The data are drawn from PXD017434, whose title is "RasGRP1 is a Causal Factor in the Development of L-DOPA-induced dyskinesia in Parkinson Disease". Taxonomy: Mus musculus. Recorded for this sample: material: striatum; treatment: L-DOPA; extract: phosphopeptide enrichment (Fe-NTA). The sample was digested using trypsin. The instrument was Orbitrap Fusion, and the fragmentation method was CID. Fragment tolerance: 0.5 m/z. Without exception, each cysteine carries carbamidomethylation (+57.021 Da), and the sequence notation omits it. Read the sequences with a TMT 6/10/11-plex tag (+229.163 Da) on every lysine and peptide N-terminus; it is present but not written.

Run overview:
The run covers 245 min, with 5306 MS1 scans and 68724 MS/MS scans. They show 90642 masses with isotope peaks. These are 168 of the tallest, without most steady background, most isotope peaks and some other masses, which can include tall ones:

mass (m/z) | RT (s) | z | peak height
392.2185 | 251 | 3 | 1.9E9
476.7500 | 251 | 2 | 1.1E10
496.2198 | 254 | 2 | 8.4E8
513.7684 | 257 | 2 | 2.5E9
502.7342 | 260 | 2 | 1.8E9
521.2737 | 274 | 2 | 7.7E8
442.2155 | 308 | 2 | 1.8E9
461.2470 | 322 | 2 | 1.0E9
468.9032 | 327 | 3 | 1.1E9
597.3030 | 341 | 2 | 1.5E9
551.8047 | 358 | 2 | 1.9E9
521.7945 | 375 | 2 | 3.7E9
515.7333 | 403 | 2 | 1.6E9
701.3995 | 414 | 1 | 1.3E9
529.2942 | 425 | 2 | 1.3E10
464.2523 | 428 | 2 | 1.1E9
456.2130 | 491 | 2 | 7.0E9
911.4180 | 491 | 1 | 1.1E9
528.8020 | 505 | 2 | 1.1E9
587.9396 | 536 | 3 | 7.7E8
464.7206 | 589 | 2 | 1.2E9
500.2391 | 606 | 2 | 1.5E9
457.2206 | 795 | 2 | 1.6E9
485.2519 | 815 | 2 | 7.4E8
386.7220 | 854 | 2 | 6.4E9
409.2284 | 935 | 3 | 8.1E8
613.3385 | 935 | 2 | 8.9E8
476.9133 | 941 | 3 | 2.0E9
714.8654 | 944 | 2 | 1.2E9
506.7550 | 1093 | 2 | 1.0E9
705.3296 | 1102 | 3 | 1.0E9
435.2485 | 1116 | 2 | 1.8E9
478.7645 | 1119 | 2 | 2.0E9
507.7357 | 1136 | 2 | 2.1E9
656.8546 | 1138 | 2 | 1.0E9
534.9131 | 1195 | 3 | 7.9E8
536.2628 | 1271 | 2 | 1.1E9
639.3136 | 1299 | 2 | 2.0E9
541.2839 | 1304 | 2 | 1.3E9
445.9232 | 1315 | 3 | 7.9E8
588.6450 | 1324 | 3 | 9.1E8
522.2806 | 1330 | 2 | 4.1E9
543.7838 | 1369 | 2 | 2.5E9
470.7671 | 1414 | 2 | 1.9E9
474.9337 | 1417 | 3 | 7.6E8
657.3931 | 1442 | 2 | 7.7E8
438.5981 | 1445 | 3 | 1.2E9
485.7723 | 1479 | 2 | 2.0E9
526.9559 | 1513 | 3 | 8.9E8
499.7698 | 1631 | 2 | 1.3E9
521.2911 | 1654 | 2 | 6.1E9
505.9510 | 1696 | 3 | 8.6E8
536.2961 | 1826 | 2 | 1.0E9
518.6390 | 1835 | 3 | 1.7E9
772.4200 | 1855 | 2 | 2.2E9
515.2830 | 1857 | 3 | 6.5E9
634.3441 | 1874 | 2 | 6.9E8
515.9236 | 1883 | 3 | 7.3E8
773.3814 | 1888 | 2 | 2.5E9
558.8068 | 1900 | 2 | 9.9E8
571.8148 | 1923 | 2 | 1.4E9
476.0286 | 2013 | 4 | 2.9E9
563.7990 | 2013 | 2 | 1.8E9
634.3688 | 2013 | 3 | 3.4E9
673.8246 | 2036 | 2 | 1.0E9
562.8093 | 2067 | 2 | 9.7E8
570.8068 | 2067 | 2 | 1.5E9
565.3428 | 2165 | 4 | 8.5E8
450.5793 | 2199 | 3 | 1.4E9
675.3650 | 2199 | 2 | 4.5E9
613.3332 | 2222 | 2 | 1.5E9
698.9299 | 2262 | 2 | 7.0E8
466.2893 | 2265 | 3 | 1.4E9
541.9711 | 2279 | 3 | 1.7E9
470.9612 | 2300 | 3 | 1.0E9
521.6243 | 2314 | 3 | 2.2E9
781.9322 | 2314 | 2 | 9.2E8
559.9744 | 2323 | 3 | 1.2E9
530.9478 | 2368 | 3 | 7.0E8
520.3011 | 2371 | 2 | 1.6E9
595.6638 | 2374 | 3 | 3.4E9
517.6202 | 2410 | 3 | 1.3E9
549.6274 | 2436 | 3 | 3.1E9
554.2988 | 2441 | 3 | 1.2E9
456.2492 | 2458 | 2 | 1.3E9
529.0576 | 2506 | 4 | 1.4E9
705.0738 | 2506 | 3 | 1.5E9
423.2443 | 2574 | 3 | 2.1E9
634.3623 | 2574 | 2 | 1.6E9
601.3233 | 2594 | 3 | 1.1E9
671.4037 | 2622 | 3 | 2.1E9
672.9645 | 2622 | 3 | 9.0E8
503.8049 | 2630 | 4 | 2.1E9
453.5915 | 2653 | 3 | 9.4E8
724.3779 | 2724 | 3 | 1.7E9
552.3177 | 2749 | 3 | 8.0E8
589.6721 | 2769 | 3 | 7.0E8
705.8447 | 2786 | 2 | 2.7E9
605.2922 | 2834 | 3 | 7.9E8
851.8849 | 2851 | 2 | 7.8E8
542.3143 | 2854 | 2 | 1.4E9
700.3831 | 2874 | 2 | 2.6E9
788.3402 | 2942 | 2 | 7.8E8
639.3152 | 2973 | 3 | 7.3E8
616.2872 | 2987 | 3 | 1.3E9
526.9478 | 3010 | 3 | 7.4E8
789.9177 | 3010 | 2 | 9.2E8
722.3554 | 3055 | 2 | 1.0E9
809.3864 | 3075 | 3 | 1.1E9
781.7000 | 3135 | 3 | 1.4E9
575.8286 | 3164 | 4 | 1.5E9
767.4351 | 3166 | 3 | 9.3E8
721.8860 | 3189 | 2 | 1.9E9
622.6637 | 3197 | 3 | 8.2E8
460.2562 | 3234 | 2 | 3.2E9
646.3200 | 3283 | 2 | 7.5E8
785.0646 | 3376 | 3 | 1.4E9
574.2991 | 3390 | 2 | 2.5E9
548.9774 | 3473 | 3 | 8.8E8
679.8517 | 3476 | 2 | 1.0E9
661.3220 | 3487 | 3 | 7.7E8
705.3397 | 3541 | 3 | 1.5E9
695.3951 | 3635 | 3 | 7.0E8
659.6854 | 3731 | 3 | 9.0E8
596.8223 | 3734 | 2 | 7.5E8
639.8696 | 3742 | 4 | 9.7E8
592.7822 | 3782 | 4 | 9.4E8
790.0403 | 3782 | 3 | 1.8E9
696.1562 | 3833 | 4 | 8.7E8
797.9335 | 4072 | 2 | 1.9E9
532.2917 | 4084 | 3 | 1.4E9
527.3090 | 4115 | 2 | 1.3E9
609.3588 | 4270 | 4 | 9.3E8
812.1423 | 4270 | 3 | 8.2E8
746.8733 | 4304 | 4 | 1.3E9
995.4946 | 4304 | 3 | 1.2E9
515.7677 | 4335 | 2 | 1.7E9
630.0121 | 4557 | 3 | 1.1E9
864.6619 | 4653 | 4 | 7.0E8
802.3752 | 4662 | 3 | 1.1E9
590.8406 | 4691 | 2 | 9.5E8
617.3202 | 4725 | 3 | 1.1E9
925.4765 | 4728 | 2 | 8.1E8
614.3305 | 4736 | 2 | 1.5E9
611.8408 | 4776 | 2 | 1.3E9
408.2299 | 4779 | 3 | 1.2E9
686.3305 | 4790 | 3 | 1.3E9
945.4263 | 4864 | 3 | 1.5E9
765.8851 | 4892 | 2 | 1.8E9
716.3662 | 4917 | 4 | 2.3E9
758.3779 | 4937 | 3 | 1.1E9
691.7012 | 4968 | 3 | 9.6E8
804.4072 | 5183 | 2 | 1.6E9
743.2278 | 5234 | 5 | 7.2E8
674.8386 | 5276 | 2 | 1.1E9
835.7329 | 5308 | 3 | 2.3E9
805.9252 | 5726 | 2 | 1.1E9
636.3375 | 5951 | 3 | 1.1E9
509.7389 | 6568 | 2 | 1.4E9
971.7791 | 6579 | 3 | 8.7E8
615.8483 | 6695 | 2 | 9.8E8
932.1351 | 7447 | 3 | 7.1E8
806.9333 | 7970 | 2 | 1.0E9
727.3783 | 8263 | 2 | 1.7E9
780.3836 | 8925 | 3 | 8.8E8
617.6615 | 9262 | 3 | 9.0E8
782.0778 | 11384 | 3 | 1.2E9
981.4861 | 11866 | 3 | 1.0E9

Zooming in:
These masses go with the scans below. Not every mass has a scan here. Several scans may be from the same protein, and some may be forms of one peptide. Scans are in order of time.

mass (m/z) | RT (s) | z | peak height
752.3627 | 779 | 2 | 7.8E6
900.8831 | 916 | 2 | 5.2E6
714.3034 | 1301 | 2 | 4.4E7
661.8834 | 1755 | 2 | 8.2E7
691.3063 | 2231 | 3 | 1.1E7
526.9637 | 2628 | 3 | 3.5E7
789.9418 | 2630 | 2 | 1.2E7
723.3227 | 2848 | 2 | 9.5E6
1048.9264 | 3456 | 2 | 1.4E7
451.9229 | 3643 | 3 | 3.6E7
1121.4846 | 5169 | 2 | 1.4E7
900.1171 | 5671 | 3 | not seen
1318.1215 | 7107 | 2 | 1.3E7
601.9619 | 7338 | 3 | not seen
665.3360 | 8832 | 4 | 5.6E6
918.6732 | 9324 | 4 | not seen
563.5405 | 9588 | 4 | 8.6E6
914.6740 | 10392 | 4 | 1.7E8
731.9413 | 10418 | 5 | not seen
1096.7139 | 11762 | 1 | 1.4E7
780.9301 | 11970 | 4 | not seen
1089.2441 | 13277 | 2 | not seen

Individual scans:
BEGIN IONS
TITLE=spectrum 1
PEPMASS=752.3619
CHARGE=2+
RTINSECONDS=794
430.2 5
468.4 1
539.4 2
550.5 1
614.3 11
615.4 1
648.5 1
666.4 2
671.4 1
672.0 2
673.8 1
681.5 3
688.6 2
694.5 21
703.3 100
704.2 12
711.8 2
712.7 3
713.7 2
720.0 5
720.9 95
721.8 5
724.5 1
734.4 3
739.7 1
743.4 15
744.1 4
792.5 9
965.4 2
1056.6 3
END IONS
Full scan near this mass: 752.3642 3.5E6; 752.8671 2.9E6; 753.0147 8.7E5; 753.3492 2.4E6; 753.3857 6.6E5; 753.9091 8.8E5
Labelled peaks: y4 430.2; y6 614.3; y9 965.4; b3 539.4; b6-H3PO4 792.5; b8-H2O 1056.6; p-H3PO4²⁺ 703.3; p-H2O²⁺ 743.4; y6 isotope 615.4
Matches:
* HTAPSS[Phospho]PSPGTR, 75%
* HTAPS[Phospho]SPSPGTR, 10%
Source protein: Transforming growth factor-beta receptor-associated protein 1 (Tgfbrap1, Q3UR70)

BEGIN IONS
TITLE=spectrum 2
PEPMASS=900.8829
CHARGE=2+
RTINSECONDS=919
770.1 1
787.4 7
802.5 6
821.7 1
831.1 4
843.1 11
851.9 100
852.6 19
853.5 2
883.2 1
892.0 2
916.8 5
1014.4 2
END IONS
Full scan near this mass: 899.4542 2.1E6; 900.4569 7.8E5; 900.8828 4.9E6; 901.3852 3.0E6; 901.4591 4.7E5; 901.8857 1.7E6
Labelled peaks: p-H3PO4²⁺ 851.9
Matches:
* GNSPSDES[Phospho]EERER, 50%
* GNS[Phospho]PSDESEERER, 10%
Source protein: Astrotactin-1 (Astn1, Q61137), if the peptide is right

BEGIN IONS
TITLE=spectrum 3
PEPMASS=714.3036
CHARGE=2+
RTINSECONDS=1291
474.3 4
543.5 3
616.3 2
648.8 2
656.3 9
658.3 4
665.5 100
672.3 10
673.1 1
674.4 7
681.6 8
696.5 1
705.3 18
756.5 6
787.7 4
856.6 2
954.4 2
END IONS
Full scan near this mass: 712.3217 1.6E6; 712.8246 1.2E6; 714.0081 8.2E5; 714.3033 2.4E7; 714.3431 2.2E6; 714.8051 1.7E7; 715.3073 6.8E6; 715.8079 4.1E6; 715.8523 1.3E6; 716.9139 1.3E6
Labelled peaks: y8 672.3; y10 954.4; b2 474.3; b4 756.5; y10-H3PO4 856.6; b3-H3PO4 543.5; b4-H3PO4 658.3; p-H3PO4²⁺ 665.5; p-H2O²⁺ 705.3
Matches:
* EDS[Phospho]DGGTGGPAR, 90%
Source protein: Tetratricopeptide repeat protein 9B (Ttc9b, Q9D6E4)

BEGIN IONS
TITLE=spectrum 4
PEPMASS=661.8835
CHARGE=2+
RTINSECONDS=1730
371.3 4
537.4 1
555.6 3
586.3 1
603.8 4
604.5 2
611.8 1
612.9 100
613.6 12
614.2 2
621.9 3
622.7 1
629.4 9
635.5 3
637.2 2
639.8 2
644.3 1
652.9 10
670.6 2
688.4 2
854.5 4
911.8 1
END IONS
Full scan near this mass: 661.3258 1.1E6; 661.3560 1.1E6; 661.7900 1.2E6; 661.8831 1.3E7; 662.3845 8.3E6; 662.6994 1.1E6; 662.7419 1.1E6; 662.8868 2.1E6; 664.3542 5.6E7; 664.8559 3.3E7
Labelled peaks: y3 371.3; y5 635.5; y5-H3PO4 537.4; b4-H3PO4 854.5; p-H3PO4²⁺ 612.9; p-H2O²⁺ 652.9
Matches:
* KTPS[Phospho]PVR, 80%
Source protein: Kinesin-like protein KIF1A (Kif1a, P33173), if the peptide is right

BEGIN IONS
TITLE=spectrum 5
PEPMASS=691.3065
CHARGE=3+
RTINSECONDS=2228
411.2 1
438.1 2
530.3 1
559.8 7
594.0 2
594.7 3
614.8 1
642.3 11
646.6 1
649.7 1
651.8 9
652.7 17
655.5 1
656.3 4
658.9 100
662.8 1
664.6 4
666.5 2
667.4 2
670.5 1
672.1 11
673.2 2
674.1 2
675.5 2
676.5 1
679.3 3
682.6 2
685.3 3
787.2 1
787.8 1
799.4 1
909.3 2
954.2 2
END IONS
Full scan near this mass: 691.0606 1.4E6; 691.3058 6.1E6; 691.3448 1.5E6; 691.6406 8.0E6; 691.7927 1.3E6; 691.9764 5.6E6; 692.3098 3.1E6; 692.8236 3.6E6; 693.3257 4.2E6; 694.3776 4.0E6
Labelled peaks: y8 672.1; b7²⁺ 559.8; b8-H3PO4²⁺ 594.7; b9-H3PO4²⁺ 651.8; p-H3PO4³⁺ 658.9; p-H2O³⁺ 685.3; y8 isotope 673.2
Matches:
* CSLQREDS[Phospho]DGGTGGPAR, 85%
* CS[Phospho]LQREDSDGGTGGPAR, 5%
Source protein: Tetratricopeptide repeat protein 9B (Ttc9b, Q9D6E4)

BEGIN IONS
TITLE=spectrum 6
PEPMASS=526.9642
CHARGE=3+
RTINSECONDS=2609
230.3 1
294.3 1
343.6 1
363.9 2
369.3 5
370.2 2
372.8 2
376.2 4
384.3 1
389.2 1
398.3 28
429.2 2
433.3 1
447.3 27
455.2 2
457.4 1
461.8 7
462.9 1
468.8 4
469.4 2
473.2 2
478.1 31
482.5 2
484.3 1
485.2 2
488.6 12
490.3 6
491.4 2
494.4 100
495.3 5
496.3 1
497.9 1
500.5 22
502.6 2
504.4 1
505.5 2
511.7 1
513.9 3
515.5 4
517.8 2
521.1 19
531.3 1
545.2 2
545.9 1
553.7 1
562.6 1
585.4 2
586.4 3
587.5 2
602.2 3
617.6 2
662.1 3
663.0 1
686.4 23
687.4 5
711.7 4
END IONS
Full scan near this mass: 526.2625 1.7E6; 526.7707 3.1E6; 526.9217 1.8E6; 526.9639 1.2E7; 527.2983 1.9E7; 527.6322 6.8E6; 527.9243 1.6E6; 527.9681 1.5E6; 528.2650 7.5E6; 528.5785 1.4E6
Labelled peaks: y1 376.2; y2 490.3; y4 686.4; b6²⁺ 447.3; b9²⁺ 602.2; b3-H2O 455.2; b6-H3PO4²⁺ 398.3; p-H3PO4³⁺ 494.4; p-H2O³⁺ 521.1; y2 isotope 491.4; y4 isotope 687.4
Matches:
* VGSPRS[Phospho]PVNK, 70%
* VGS[Phospho]PRSPVNK, 25%
Source protein: Astrotactin-1 (Astn1, Q61137)

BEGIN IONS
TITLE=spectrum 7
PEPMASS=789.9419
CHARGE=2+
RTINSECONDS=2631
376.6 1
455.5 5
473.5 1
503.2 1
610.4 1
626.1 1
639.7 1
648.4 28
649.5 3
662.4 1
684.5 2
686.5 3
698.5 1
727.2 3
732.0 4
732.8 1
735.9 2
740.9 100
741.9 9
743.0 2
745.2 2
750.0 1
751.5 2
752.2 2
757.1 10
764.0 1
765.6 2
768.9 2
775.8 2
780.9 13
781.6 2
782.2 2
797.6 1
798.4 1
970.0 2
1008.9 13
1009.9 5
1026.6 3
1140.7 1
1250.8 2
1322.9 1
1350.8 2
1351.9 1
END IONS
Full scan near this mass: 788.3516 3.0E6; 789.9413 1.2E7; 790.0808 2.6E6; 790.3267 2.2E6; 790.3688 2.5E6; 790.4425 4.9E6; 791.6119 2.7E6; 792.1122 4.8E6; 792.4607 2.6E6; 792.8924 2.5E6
Labelled peaks: y4 686.5; y7 1026.6; b3-H3PO4 455.5; p-H3PO4²⁺ 740.9; p-H2O²⁺ 780.9
Matches:
* VGS[Phospho]PRSPVNK, 80%
* VGSPRS[Phospho]PVNK, 5%
Source protein: Astrotactin-1 (Astn1, Q61137)

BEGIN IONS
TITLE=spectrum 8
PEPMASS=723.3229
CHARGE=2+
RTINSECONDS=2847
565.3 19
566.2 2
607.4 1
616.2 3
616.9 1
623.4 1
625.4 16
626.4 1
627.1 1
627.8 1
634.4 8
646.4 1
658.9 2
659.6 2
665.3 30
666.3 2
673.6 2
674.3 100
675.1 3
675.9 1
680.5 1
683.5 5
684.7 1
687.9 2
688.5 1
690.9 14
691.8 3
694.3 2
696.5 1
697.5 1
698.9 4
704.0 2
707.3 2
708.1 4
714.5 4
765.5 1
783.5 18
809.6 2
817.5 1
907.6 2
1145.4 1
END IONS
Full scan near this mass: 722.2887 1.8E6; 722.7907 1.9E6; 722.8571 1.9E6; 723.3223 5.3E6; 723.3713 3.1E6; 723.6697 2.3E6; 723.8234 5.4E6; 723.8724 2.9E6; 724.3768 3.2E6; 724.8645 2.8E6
Labelled peaks: y5-H3PO4 623.4; y7-H3PO4 809.6; p-H3PO4²⁺ 674.3; p-H2O²⁺ 714.5
Matches:
* AAS[Phospho]VSS[Phospho]LHER, 60%
* AASVS[Phospho]S[Phospho]LHER, 20%
* AAS[Phospho]VS[Phospho]SLHER, 10%
Source protein: Kinesin-like protein KIF1A (Kif1a, P33173)

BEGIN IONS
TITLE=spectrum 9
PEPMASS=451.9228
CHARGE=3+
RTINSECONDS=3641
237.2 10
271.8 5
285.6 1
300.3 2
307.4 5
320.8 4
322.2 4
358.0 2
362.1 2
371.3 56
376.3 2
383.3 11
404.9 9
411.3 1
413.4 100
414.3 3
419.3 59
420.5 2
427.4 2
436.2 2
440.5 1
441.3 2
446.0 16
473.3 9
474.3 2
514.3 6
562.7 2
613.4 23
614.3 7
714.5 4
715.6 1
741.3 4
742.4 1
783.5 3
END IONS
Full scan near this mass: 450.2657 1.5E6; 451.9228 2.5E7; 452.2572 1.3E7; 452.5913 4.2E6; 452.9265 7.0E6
Labelled peaks: y1 376.3; y2 473.3; y2²⁺ 237.2; y3²⁺ 320.8; y4 741.3; y4²⁺ 371.3; b3 514.3; b4 613.4; b4²⁺ 307.4; b5 714.5; y3-H3PO4²⁺ 271.8; y4-H3PO4²⁺ 322.2; y5-H3PO4 742.4; b6-H3PO4 783.5; p-H3PO4³⁺ 419.3; p-H2O³⁺ 446.0; y2 isotope 474.3; b4 isotope 614.3; b5 isotope 715.6
Matches:
* ANVVTS[Phospho]PK, 99%
Source protein: Isoform 4 of Calcium/calmodulin-dependent protein kinase type II subunit delta (Camk2d, Q6PHZ2-5) (or a close relative)

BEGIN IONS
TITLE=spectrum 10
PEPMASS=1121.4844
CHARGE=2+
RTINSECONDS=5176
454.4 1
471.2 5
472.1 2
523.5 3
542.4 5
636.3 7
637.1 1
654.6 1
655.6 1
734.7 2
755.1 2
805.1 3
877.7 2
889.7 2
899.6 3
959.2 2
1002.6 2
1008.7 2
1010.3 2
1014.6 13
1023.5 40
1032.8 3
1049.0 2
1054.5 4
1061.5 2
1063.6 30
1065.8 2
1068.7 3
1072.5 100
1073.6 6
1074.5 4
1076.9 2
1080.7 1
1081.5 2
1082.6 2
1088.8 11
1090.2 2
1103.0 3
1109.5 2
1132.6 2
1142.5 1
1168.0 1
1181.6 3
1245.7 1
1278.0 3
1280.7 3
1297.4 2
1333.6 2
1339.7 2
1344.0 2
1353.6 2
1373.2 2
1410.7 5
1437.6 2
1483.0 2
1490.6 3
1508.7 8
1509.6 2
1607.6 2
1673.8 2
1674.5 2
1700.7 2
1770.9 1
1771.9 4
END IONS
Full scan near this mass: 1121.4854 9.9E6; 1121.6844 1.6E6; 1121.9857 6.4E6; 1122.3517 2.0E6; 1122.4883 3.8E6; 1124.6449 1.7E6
Labelled peaks: y5 542.4; y8 899.6; y9 1014.6; y10 1181.6; y13 1508.7; b7 1061.5; b12 1700.7; y13-H3PO4 1410.7; y13-H2O 1490.6; b3-H3PO4 523.5; b13-H3PO4 1673.8; b14-H3PO4 1770.9; p-H3PO4²⁺ 1072.5; y13 isotope 1509.6
Matches:
* HSS[Phospho]LPTES[Phospho]DEDIAPAQR, 50%
* HS[Phospho]SLPTES[Phospho]DEDIAPAQR, 50%
Source protein: AP-3 complex subunit delta-1 (Ap3d1, O54774)

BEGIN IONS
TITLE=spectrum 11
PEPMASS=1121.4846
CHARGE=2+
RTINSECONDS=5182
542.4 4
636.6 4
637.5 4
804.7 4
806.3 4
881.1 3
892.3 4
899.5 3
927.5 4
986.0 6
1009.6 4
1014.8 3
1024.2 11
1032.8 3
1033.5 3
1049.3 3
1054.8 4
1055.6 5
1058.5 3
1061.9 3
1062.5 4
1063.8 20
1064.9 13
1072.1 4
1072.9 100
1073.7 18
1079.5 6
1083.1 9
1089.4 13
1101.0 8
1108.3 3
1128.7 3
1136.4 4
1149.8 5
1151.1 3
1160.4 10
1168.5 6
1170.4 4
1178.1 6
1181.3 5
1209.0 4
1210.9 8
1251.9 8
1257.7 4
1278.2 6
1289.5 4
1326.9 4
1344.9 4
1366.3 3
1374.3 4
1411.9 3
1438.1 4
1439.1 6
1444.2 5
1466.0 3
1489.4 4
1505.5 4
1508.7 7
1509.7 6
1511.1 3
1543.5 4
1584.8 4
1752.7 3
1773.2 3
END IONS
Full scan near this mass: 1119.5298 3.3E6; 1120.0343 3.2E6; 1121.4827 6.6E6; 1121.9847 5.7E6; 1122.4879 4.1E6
Labelled peaks: y8 899.5; y13 1508.7; b4-H3PO4 636.6; a7 1033.5; p-H3PO4²⁺ 1072.9; y13 isotope 1509.7
Matches:
* HSS[Phospho]LPTES[Phospho]DEDIAPAQR, 40%
* HS[Phospho]SLPTES[Phospho]DEDIAPAQR, 35%
* HSS[Phospho]LPT[Phospho]ESDEDIAPAQR, 5%
* HS[Phospho]SLPT[Phospho]ESDEDIAPAQR, 5%
Source protein: AP-3 complex subunit delta-1 (Ap3d1, O54774)

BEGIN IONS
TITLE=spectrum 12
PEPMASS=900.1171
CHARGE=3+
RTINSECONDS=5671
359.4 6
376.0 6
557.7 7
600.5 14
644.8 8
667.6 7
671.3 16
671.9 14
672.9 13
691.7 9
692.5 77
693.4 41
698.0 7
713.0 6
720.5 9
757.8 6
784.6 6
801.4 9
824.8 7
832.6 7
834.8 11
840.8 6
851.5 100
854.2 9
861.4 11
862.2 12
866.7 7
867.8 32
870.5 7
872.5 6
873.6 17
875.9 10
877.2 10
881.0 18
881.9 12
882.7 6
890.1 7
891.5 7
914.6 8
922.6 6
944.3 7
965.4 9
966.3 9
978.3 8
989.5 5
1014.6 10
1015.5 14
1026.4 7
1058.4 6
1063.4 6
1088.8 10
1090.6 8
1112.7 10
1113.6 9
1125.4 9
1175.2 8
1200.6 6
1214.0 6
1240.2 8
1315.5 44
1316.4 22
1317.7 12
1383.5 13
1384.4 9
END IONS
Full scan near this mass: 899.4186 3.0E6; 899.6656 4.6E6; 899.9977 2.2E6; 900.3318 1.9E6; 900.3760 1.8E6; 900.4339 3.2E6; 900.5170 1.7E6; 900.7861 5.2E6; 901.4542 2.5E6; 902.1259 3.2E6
Labelled peaks: y4 671.3; y7 1015.5; y8 1112.7; y9²⁺ 600.5; y11 1383.5; y11²⁺ 692.5; b7 965.4; b11 1315.5; b18²⁺ 1014.6; b12-H2O²⁺ 698.0; b16-H2O²⁺ 877.2; p-H3PO4³⁺ 867.8; b11 isotope 1316.4; y11 isotope 1384.4
Matches:
* SS[Phospho]PPATDPGPVPSSPSQEPPTK, 75%
* SSPPAT[Phospho]DPGPVPSSPSQEPPTK, 10%
Source protein: UBX domain-containing protein 1 (Ubxn1, Q922Y1)

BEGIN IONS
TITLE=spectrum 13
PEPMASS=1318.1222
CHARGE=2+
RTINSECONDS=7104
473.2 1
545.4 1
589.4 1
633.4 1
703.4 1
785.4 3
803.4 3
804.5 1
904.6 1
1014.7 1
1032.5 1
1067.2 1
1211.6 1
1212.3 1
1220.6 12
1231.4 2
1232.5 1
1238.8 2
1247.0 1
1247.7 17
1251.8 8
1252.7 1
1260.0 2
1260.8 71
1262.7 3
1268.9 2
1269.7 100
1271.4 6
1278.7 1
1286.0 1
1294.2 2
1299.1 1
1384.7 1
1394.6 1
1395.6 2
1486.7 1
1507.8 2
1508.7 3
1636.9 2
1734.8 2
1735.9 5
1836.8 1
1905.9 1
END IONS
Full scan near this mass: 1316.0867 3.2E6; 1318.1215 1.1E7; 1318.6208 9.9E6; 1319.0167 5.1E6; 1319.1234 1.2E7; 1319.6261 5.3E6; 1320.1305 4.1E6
Labelled peaks: y3 633.4; b9 1231.4; b10 1394.6; b11 1507.8; b13 1734.8; y5-H3PO4 803.4; y5-H3PO4 isotope 804.5; b9 isotope 1232.5
Matches:
* ETEGEEQAQYLQVTS[Phospho]CPK, 50%
* ETEGEEQAQYLQVT[Phospho]SCPK, 40%
Source protein: Potassium voltage-gated channel subfamily A member 2 (Kcna2, P63141)

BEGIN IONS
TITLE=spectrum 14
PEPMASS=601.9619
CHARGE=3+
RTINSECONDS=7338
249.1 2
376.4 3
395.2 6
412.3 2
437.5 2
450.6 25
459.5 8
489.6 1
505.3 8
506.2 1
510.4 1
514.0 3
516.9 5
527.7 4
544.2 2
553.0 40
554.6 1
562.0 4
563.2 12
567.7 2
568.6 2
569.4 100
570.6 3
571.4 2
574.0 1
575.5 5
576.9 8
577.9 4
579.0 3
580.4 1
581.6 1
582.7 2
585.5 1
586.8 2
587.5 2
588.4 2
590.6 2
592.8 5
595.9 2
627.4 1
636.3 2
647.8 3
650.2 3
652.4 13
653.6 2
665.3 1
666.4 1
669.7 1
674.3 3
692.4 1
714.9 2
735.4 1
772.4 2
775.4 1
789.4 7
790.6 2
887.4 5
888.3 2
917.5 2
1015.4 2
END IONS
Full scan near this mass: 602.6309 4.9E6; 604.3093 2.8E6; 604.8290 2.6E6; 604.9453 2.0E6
Labelled peaks: y1 376.4; y2 505.3; y3 652.4; y6²⁺ 516.9; y8²⁺ 647.8; b5 887.4; b7²⁺ 576.9; b8²⁺ 650.2; b9²⁺ 714.9; b7-H3PO4²⁺ 527.7; y5-H2O²⁺ or y5-NH3²⁺ 450.6; y5²⁺ or b6-H3PO4²⁺ 459.5; p-H3PO4³⁺ 569.4; y2 isotope 506.2; y3 isotope 653.6; b5 isotope 888.3
Matches:
* IS[Phospho]FDDQHFEK, 99%
Source protein: Kinesin-like protein KIF1A (Kif1a, P33173)

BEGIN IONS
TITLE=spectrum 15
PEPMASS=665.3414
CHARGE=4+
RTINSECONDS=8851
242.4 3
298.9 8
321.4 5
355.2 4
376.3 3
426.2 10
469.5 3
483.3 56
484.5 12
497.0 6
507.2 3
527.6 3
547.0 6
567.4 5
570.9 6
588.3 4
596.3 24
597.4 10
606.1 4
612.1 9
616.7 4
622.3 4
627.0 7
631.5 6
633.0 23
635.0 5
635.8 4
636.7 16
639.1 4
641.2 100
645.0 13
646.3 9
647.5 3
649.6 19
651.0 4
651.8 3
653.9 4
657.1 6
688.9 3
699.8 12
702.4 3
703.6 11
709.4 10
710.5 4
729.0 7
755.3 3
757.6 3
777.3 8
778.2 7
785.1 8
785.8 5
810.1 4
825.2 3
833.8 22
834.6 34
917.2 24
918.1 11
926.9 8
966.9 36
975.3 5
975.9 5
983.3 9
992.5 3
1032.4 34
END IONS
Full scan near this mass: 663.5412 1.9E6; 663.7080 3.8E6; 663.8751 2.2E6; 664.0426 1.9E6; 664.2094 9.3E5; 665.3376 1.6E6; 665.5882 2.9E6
Labelled peaks: y4 426.2; y5 483.3; y6 596.3; y7 709.4; y10 992.5; y12²⁺ 635.0; y13²⁺ 703.6; b5 755.3; b17²⁺ 1032.4; b13-H3PO4²⁺ 785.1; b17-H3PO4²⁺ 983.3; b12²⁺ or b21-H3PO4³⁺ 777.3; b14-H3PO4²⁺ or b13²⁺ 833.8; y17²⁺ or b15-H2O²⁺ 917.2; b16-H2O²⁺ or b16-NH3²⁺ 966.9; p-H3PO4⁴⁺ 641.2; y6 isotope 597.4; y7 isotope 710.5
Matches:
* SAS[Phospho]AEAANEIHYIPSVLIGGHGR, 60%
* S[Phospho]ASAEAANEIHYIPSVLIGGHGR, 30%
Source protein: Astrotactin-1 (Astn1, Q61137)

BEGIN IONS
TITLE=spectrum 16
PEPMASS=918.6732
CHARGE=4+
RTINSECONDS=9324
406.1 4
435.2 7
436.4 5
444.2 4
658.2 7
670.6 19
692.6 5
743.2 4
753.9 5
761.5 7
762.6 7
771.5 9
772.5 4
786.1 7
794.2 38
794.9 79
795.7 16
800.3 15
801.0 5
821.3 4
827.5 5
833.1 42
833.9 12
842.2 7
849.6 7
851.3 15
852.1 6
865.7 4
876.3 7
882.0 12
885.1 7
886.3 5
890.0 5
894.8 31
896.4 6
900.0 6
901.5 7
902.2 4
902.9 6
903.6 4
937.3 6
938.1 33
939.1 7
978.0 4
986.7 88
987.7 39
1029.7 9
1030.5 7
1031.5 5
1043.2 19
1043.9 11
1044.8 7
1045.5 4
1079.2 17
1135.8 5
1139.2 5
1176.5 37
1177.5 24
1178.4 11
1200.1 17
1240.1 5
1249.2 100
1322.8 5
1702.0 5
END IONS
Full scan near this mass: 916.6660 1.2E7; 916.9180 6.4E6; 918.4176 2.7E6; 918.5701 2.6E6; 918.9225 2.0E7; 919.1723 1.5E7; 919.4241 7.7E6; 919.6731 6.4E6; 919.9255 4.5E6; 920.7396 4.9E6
Labelled peaks: y3 435.2; y6 761.5; y7 876.3; y13²⁺ 938.1; y14²⁺ 986.7; y14³⁺ 658.2; y15²⁺ 1043.2; y17²⁺ 1135.8; y18²⁺ 1200.1; y19³⁺ 833.1; y20³⁺ 882.0; b2 444.2; b4 670.6; b5 771.5; b7 1029.7; b8 1176.5; b13²⁺ 851.3; y19-H3PO4³⁺ or y18³⁺ 800.3; b5 isotope 772.5; b7 isotope 1030.5; b8 isotope 1177.5
Matches:
* VDIITEEM[Oxidation]PENALPS[Phospho]DEDDKDPNDPYR, 95%
Source protein: AP-3 complex subunit delta-1 (Ap3d1, O54774)

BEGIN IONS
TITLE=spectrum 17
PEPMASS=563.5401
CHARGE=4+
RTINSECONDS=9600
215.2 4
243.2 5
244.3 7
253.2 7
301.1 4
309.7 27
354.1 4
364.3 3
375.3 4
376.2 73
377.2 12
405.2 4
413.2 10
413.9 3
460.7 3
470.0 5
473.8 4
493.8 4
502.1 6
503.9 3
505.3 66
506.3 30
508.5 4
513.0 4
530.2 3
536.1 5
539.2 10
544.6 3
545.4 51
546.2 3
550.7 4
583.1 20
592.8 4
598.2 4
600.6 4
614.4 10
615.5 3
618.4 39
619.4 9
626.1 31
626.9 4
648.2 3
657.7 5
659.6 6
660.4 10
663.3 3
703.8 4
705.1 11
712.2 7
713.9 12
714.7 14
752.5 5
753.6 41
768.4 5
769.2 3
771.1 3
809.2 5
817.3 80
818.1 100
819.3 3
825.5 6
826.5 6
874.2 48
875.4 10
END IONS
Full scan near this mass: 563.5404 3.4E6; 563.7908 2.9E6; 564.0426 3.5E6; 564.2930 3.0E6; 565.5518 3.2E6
Labelled peaks: y1 376.2; y2 505.3; y3 618.4; y3²⁺ 309.7; y9²⁺ 713.9; b4 712.2; b5²⁺ 413.2; b11²⁺ 817.3; b12²⁺ 874.2; b4-H3PO4 614.4; b10-H3PO4²⁺ 703.8; b11-H3PO4²⁺ 768.4; y9-H2O²⁺ or y9-NH3²⁺ 705.1; p-H3PO4⁴⁺ 539.2; y1 isotope 377.2; y2 isotope 506.3; b4-H3PO4 isotope 615.5; y3 isotope 619.4
Matches:
* SDS[Phospho]LILDHQWELEK, 60%
* S[Phospho]DSLILDHQWELEK, 35%
Source protein: Kinesin-like protein KIF1A (Kif1a, P33173)

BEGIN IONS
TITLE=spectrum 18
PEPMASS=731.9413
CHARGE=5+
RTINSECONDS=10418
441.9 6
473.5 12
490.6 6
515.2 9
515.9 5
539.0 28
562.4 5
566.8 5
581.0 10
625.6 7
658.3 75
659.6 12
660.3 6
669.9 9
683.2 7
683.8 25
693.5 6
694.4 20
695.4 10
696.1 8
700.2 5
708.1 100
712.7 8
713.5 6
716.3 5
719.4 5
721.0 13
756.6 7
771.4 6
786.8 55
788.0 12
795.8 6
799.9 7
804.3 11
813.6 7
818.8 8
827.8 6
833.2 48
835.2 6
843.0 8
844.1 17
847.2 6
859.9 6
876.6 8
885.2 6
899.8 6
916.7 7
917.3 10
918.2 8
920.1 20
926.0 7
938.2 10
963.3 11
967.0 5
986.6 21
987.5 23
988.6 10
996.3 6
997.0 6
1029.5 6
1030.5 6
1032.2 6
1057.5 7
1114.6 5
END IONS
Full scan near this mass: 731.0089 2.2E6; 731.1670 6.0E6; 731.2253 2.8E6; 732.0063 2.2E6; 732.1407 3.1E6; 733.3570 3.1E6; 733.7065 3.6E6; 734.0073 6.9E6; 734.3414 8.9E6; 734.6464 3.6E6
Against scan 16, this peptide measures about 15.99 Da lighter. Shared peaks include that scan's b5, b7, y13²⁺, y14²⁺ and y14³⁺. Shifted by that mass, divided by the ion's charge: that scan's b13²⁺ to 843.0.
Labelled peaks: y3 515.2; y13²⁺ 938.2; y14²⁺ 986.6; y14³⁺ 658.3; b5 771.4; b7 1029.5; b8²⁺ 581.0; b12²⁺ 786.8; b13²⁺ 843.0; b18²⁺ 1114.6
Matches:
* VDIITEEMPENALPSDEDDKDPNDPY[Phospho]R, 60%
* VDIITEEMPENALPS[Phospho]DEDDKDPNDPYR, 30%
Source protein: AP-3 complex subunit delta-1 (Ap3d1, O54774)

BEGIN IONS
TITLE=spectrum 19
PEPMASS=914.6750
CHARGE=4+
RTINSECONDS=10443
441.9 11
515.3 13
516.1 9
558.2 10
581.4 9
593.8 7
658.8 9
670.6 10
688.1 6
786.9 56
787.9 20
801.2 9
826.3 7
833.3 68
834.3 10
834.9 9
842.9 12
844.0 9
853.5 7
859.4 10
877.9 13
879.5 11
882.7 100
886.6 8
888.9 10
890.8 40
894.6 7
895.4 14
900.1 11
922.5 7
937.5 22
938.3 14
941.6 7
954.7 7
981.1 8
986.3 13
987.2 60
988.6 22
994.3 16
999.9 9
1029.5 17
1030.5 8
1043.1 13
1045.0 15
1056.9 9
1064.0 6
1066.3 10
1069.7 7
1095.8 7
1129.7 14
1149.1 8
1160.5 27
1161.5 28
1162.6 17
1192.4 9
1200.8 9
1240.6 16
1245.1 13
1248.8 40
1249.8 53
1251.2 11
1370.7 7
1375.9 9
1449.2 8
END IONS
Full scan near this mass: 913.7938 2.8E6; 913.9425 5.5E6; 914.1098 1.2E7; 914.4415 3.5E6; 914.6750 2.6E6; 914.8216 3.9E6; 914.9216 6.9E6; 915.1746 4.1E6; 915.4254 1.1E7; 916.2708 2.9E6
Relative to scan 16, the neutral mass is about 15.99 Da lighter. Shared peaks include scan 16's b4, b7, y14²⁺ and y15²⁺. Shifted by that mass, divided by the ion's charge: scan 16's b8 to 1160.5, b13²⁺ to 842.9.
Labelled peaks: y12²⁺ 894.6; y14²⁺ 986.3; y15²⁺ 1043.1; y19²⁺ 1248.8; b4 670.6; b7 1029.5; b8 1160.5; b13²⁺ 842.9; b17²⁺ 1056.9; b14-H2O²⁺ 882.7; y3 or b7²⁺ 515.3; b7 isotope 1030.5
Matches:
* VDIITEEMPENALPSDEDDKDPNDPY[Phospho]R, 55%
* VDIITEEMPENALPS[Phospho]DEDDKDPNDPYR, 35%
Source protein: AP-3 complex subunit delta-1 (Ap3d1, O54774)

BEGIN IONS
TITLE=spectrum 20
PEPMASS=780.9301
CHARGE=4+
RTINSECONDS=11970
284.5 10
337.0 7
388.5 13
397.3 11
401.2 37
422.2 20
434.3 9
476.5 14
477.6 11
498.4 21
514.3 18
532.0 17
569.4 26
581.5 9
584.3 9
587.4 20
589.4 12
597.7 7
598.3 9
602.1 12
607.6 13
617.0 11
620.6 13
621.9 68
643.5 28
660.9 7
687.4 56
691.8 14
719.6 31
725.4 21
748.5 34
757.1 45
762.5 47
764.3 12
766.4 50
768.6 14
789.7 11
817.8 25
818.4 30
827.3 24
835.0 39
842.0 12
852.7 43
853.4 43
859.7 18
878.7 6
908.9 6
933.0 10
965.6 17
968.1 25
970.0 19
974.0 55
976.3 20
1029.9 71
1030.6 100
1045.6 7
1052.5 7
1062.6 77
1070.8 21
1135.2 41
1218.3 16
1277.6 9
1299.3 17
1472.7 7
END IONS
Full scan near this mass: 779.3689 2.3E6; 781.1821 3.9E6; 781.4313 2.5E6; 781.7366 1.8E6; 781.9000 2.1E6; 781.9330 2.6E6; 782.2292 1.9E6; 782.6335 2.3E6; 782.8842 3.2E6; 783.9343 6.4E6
Labelled peaks: y4 401.2; y6 569.4; y9 852.7; y10 965.6; y11 1062.6; b1 587.4; b8²⁺ 620.6; b12²⁺ 859.7; b17²⁺ 1135.2; y11-NH3 1045.6; b19-H2O²⁺ 1218.3; b15²⁺ or b16-H3PO4²⁺ 1029.9
Matches:
* KPSPTQAAET[Phospho]PALDLPLPSVPAPATL, 45%
* KPS[Phospho]PTQAAETPALDLPLPSVPAPATL, 40%
* KPSPT[Phospho]QAAETPALDLPLPSVPAPATL, 10%
Source protein: Negative elongation factor B (Nelfb, Q8C4Y3)

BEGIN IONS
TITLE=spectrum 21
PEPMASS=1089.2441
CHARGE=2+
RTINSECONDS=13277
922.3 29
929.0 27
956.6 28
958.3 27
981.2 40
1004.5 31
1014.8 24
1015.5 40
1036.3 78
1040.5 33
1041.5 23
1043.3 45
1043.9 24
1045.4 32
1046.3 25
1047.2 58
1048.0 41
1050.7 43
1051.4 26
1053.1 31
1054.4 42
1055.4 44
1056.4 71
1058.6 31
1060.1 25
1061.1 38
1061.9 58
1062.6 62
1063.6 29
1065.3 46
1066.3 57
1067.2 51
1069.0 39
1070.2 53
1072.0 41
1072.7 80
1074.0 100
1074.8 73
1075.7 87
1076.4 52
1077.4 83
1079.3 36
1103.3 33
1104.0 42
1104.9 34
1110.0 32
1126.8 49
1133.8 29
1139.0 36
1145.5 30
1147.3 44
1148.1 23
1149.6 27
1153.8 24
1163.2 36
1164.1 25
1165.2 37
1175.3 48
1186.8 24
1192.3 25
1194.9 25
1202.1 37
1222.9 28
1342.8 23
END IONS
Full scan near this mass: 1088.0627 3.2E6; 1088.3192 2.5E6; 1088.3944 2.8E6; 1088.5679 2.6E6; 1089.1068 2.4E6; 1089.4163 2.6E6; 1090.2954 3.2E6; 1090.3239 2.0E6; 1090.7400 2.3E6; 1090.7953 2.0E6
Labelled peaks: none made
Matches: no confident match

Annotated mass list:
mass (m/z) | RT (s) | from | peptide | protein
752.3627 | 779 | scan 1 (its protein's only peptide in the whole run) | HTAPSS[Phospho]PSPGTR (site uncertain) | Tgfbrap1 (rests on one peptide)
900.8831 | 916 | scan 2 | GNSPSDES[Phospho]EERER (only a guess) | Astn1, if the peptide is right
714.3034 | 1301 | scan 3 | EDS[Phospho]DGGTGGPAR | Ttc9b
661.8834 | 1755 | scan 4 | KTPS[Phospho]PVR (uncertain) | Kif1a, if the peptide is right
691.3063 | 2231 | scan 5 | CSLQREDS[Phospho]DGGTGGPAR (site uncertain) | Ttc9b
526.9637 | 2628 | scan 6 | VGSPRS[Phospho]PVNK (site uncertain) | Astn1
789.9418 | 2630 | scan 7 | VGS[Phospho]PRSPVNK (site uncertain) | Astn1
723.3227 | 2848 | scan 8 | AAS[Phospho]VSS[Phospho]LHER (site uncertain) | Kif1a
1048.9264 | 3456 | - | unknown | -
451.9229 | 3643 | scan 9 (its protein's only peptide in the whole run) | ANVVTS[Phospho]PK | Camk2d (or a close relative) (rests on one peptide)
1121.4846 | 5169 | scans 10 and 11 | HSS[Phospho]LPTES[Phospho]DEDIAPAQR (site uncertain) | Ap3d1
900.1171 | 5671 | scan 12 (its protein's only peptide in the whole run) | SS[Phospho]PPATDPGPVPSSPSQEPPTK (site uncertain) | Ubxn1 (rests on one peptide)
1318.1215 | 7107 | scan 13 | ETEGEEQAQYLQVTS[Phospho]CPK (site uncertain) | Kcna2
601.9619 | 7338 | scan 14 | IS[Phospho]FDDQHFEK | Kif1a
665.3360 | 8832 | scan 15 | SAS[Phospho]AEAANEIHYIPSVLIGGHGR (site uncertain) | Astn1
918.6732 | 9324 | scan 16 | VDIITEEM[Oxidation]PENALPS[Phospho]DEDDKDPNDPYR | Ap3d1
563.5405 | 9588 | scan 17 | SDS[Phospho]LILDHQWELEK (site uncertain) | Kif1a
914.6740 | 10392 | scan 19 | VDIITEEMPENALPSDEDDKDPNDPY[Phospho]R (site uncertain) | Ap3d1
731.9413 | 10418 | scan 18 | VDIITEEMPENALPSDEDDKDPNDPY[Phospho]R (site uncertain) | Ap3d1
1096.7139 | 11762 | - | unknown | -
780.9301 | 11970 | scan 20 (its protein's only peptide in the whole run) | KPSPTQAAET[Phospho]PALDLPLPSVPAPATL (site uncertain) | Nelfb (rests on one peptide)
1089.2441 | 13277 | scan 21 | unknown | -

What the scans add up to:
- Scans 3 and 5: 2 peptides of Tetratricopeptide repeat protein 9B (Ttc9b, Q9D6E4). These scans cover residues 219-235 of its 239 residues.
- Scans 6, 7 and 15: 2 peptides of Astrotactin-1 (Astn1, Q61137). These scans cover residues 192-214 and 374-383 of its 1302 residues. Scan 2 may belong here too.
- Scans 8, 14 and 17: 3 peptides of Kinesin-like protein KIF1A (Kif1a, P33173). These scans cover residues 414-423, 911-920 and 1373-1386 of its 1695 residues. Scan 4 may belong here too.
- Scans 10, 11, 16, 18 and 19: 2 peptides of AP-3 complex subunit delta-1 (Ap3d1, O54774). These scans cover residues 753-796 of its 1199 residues.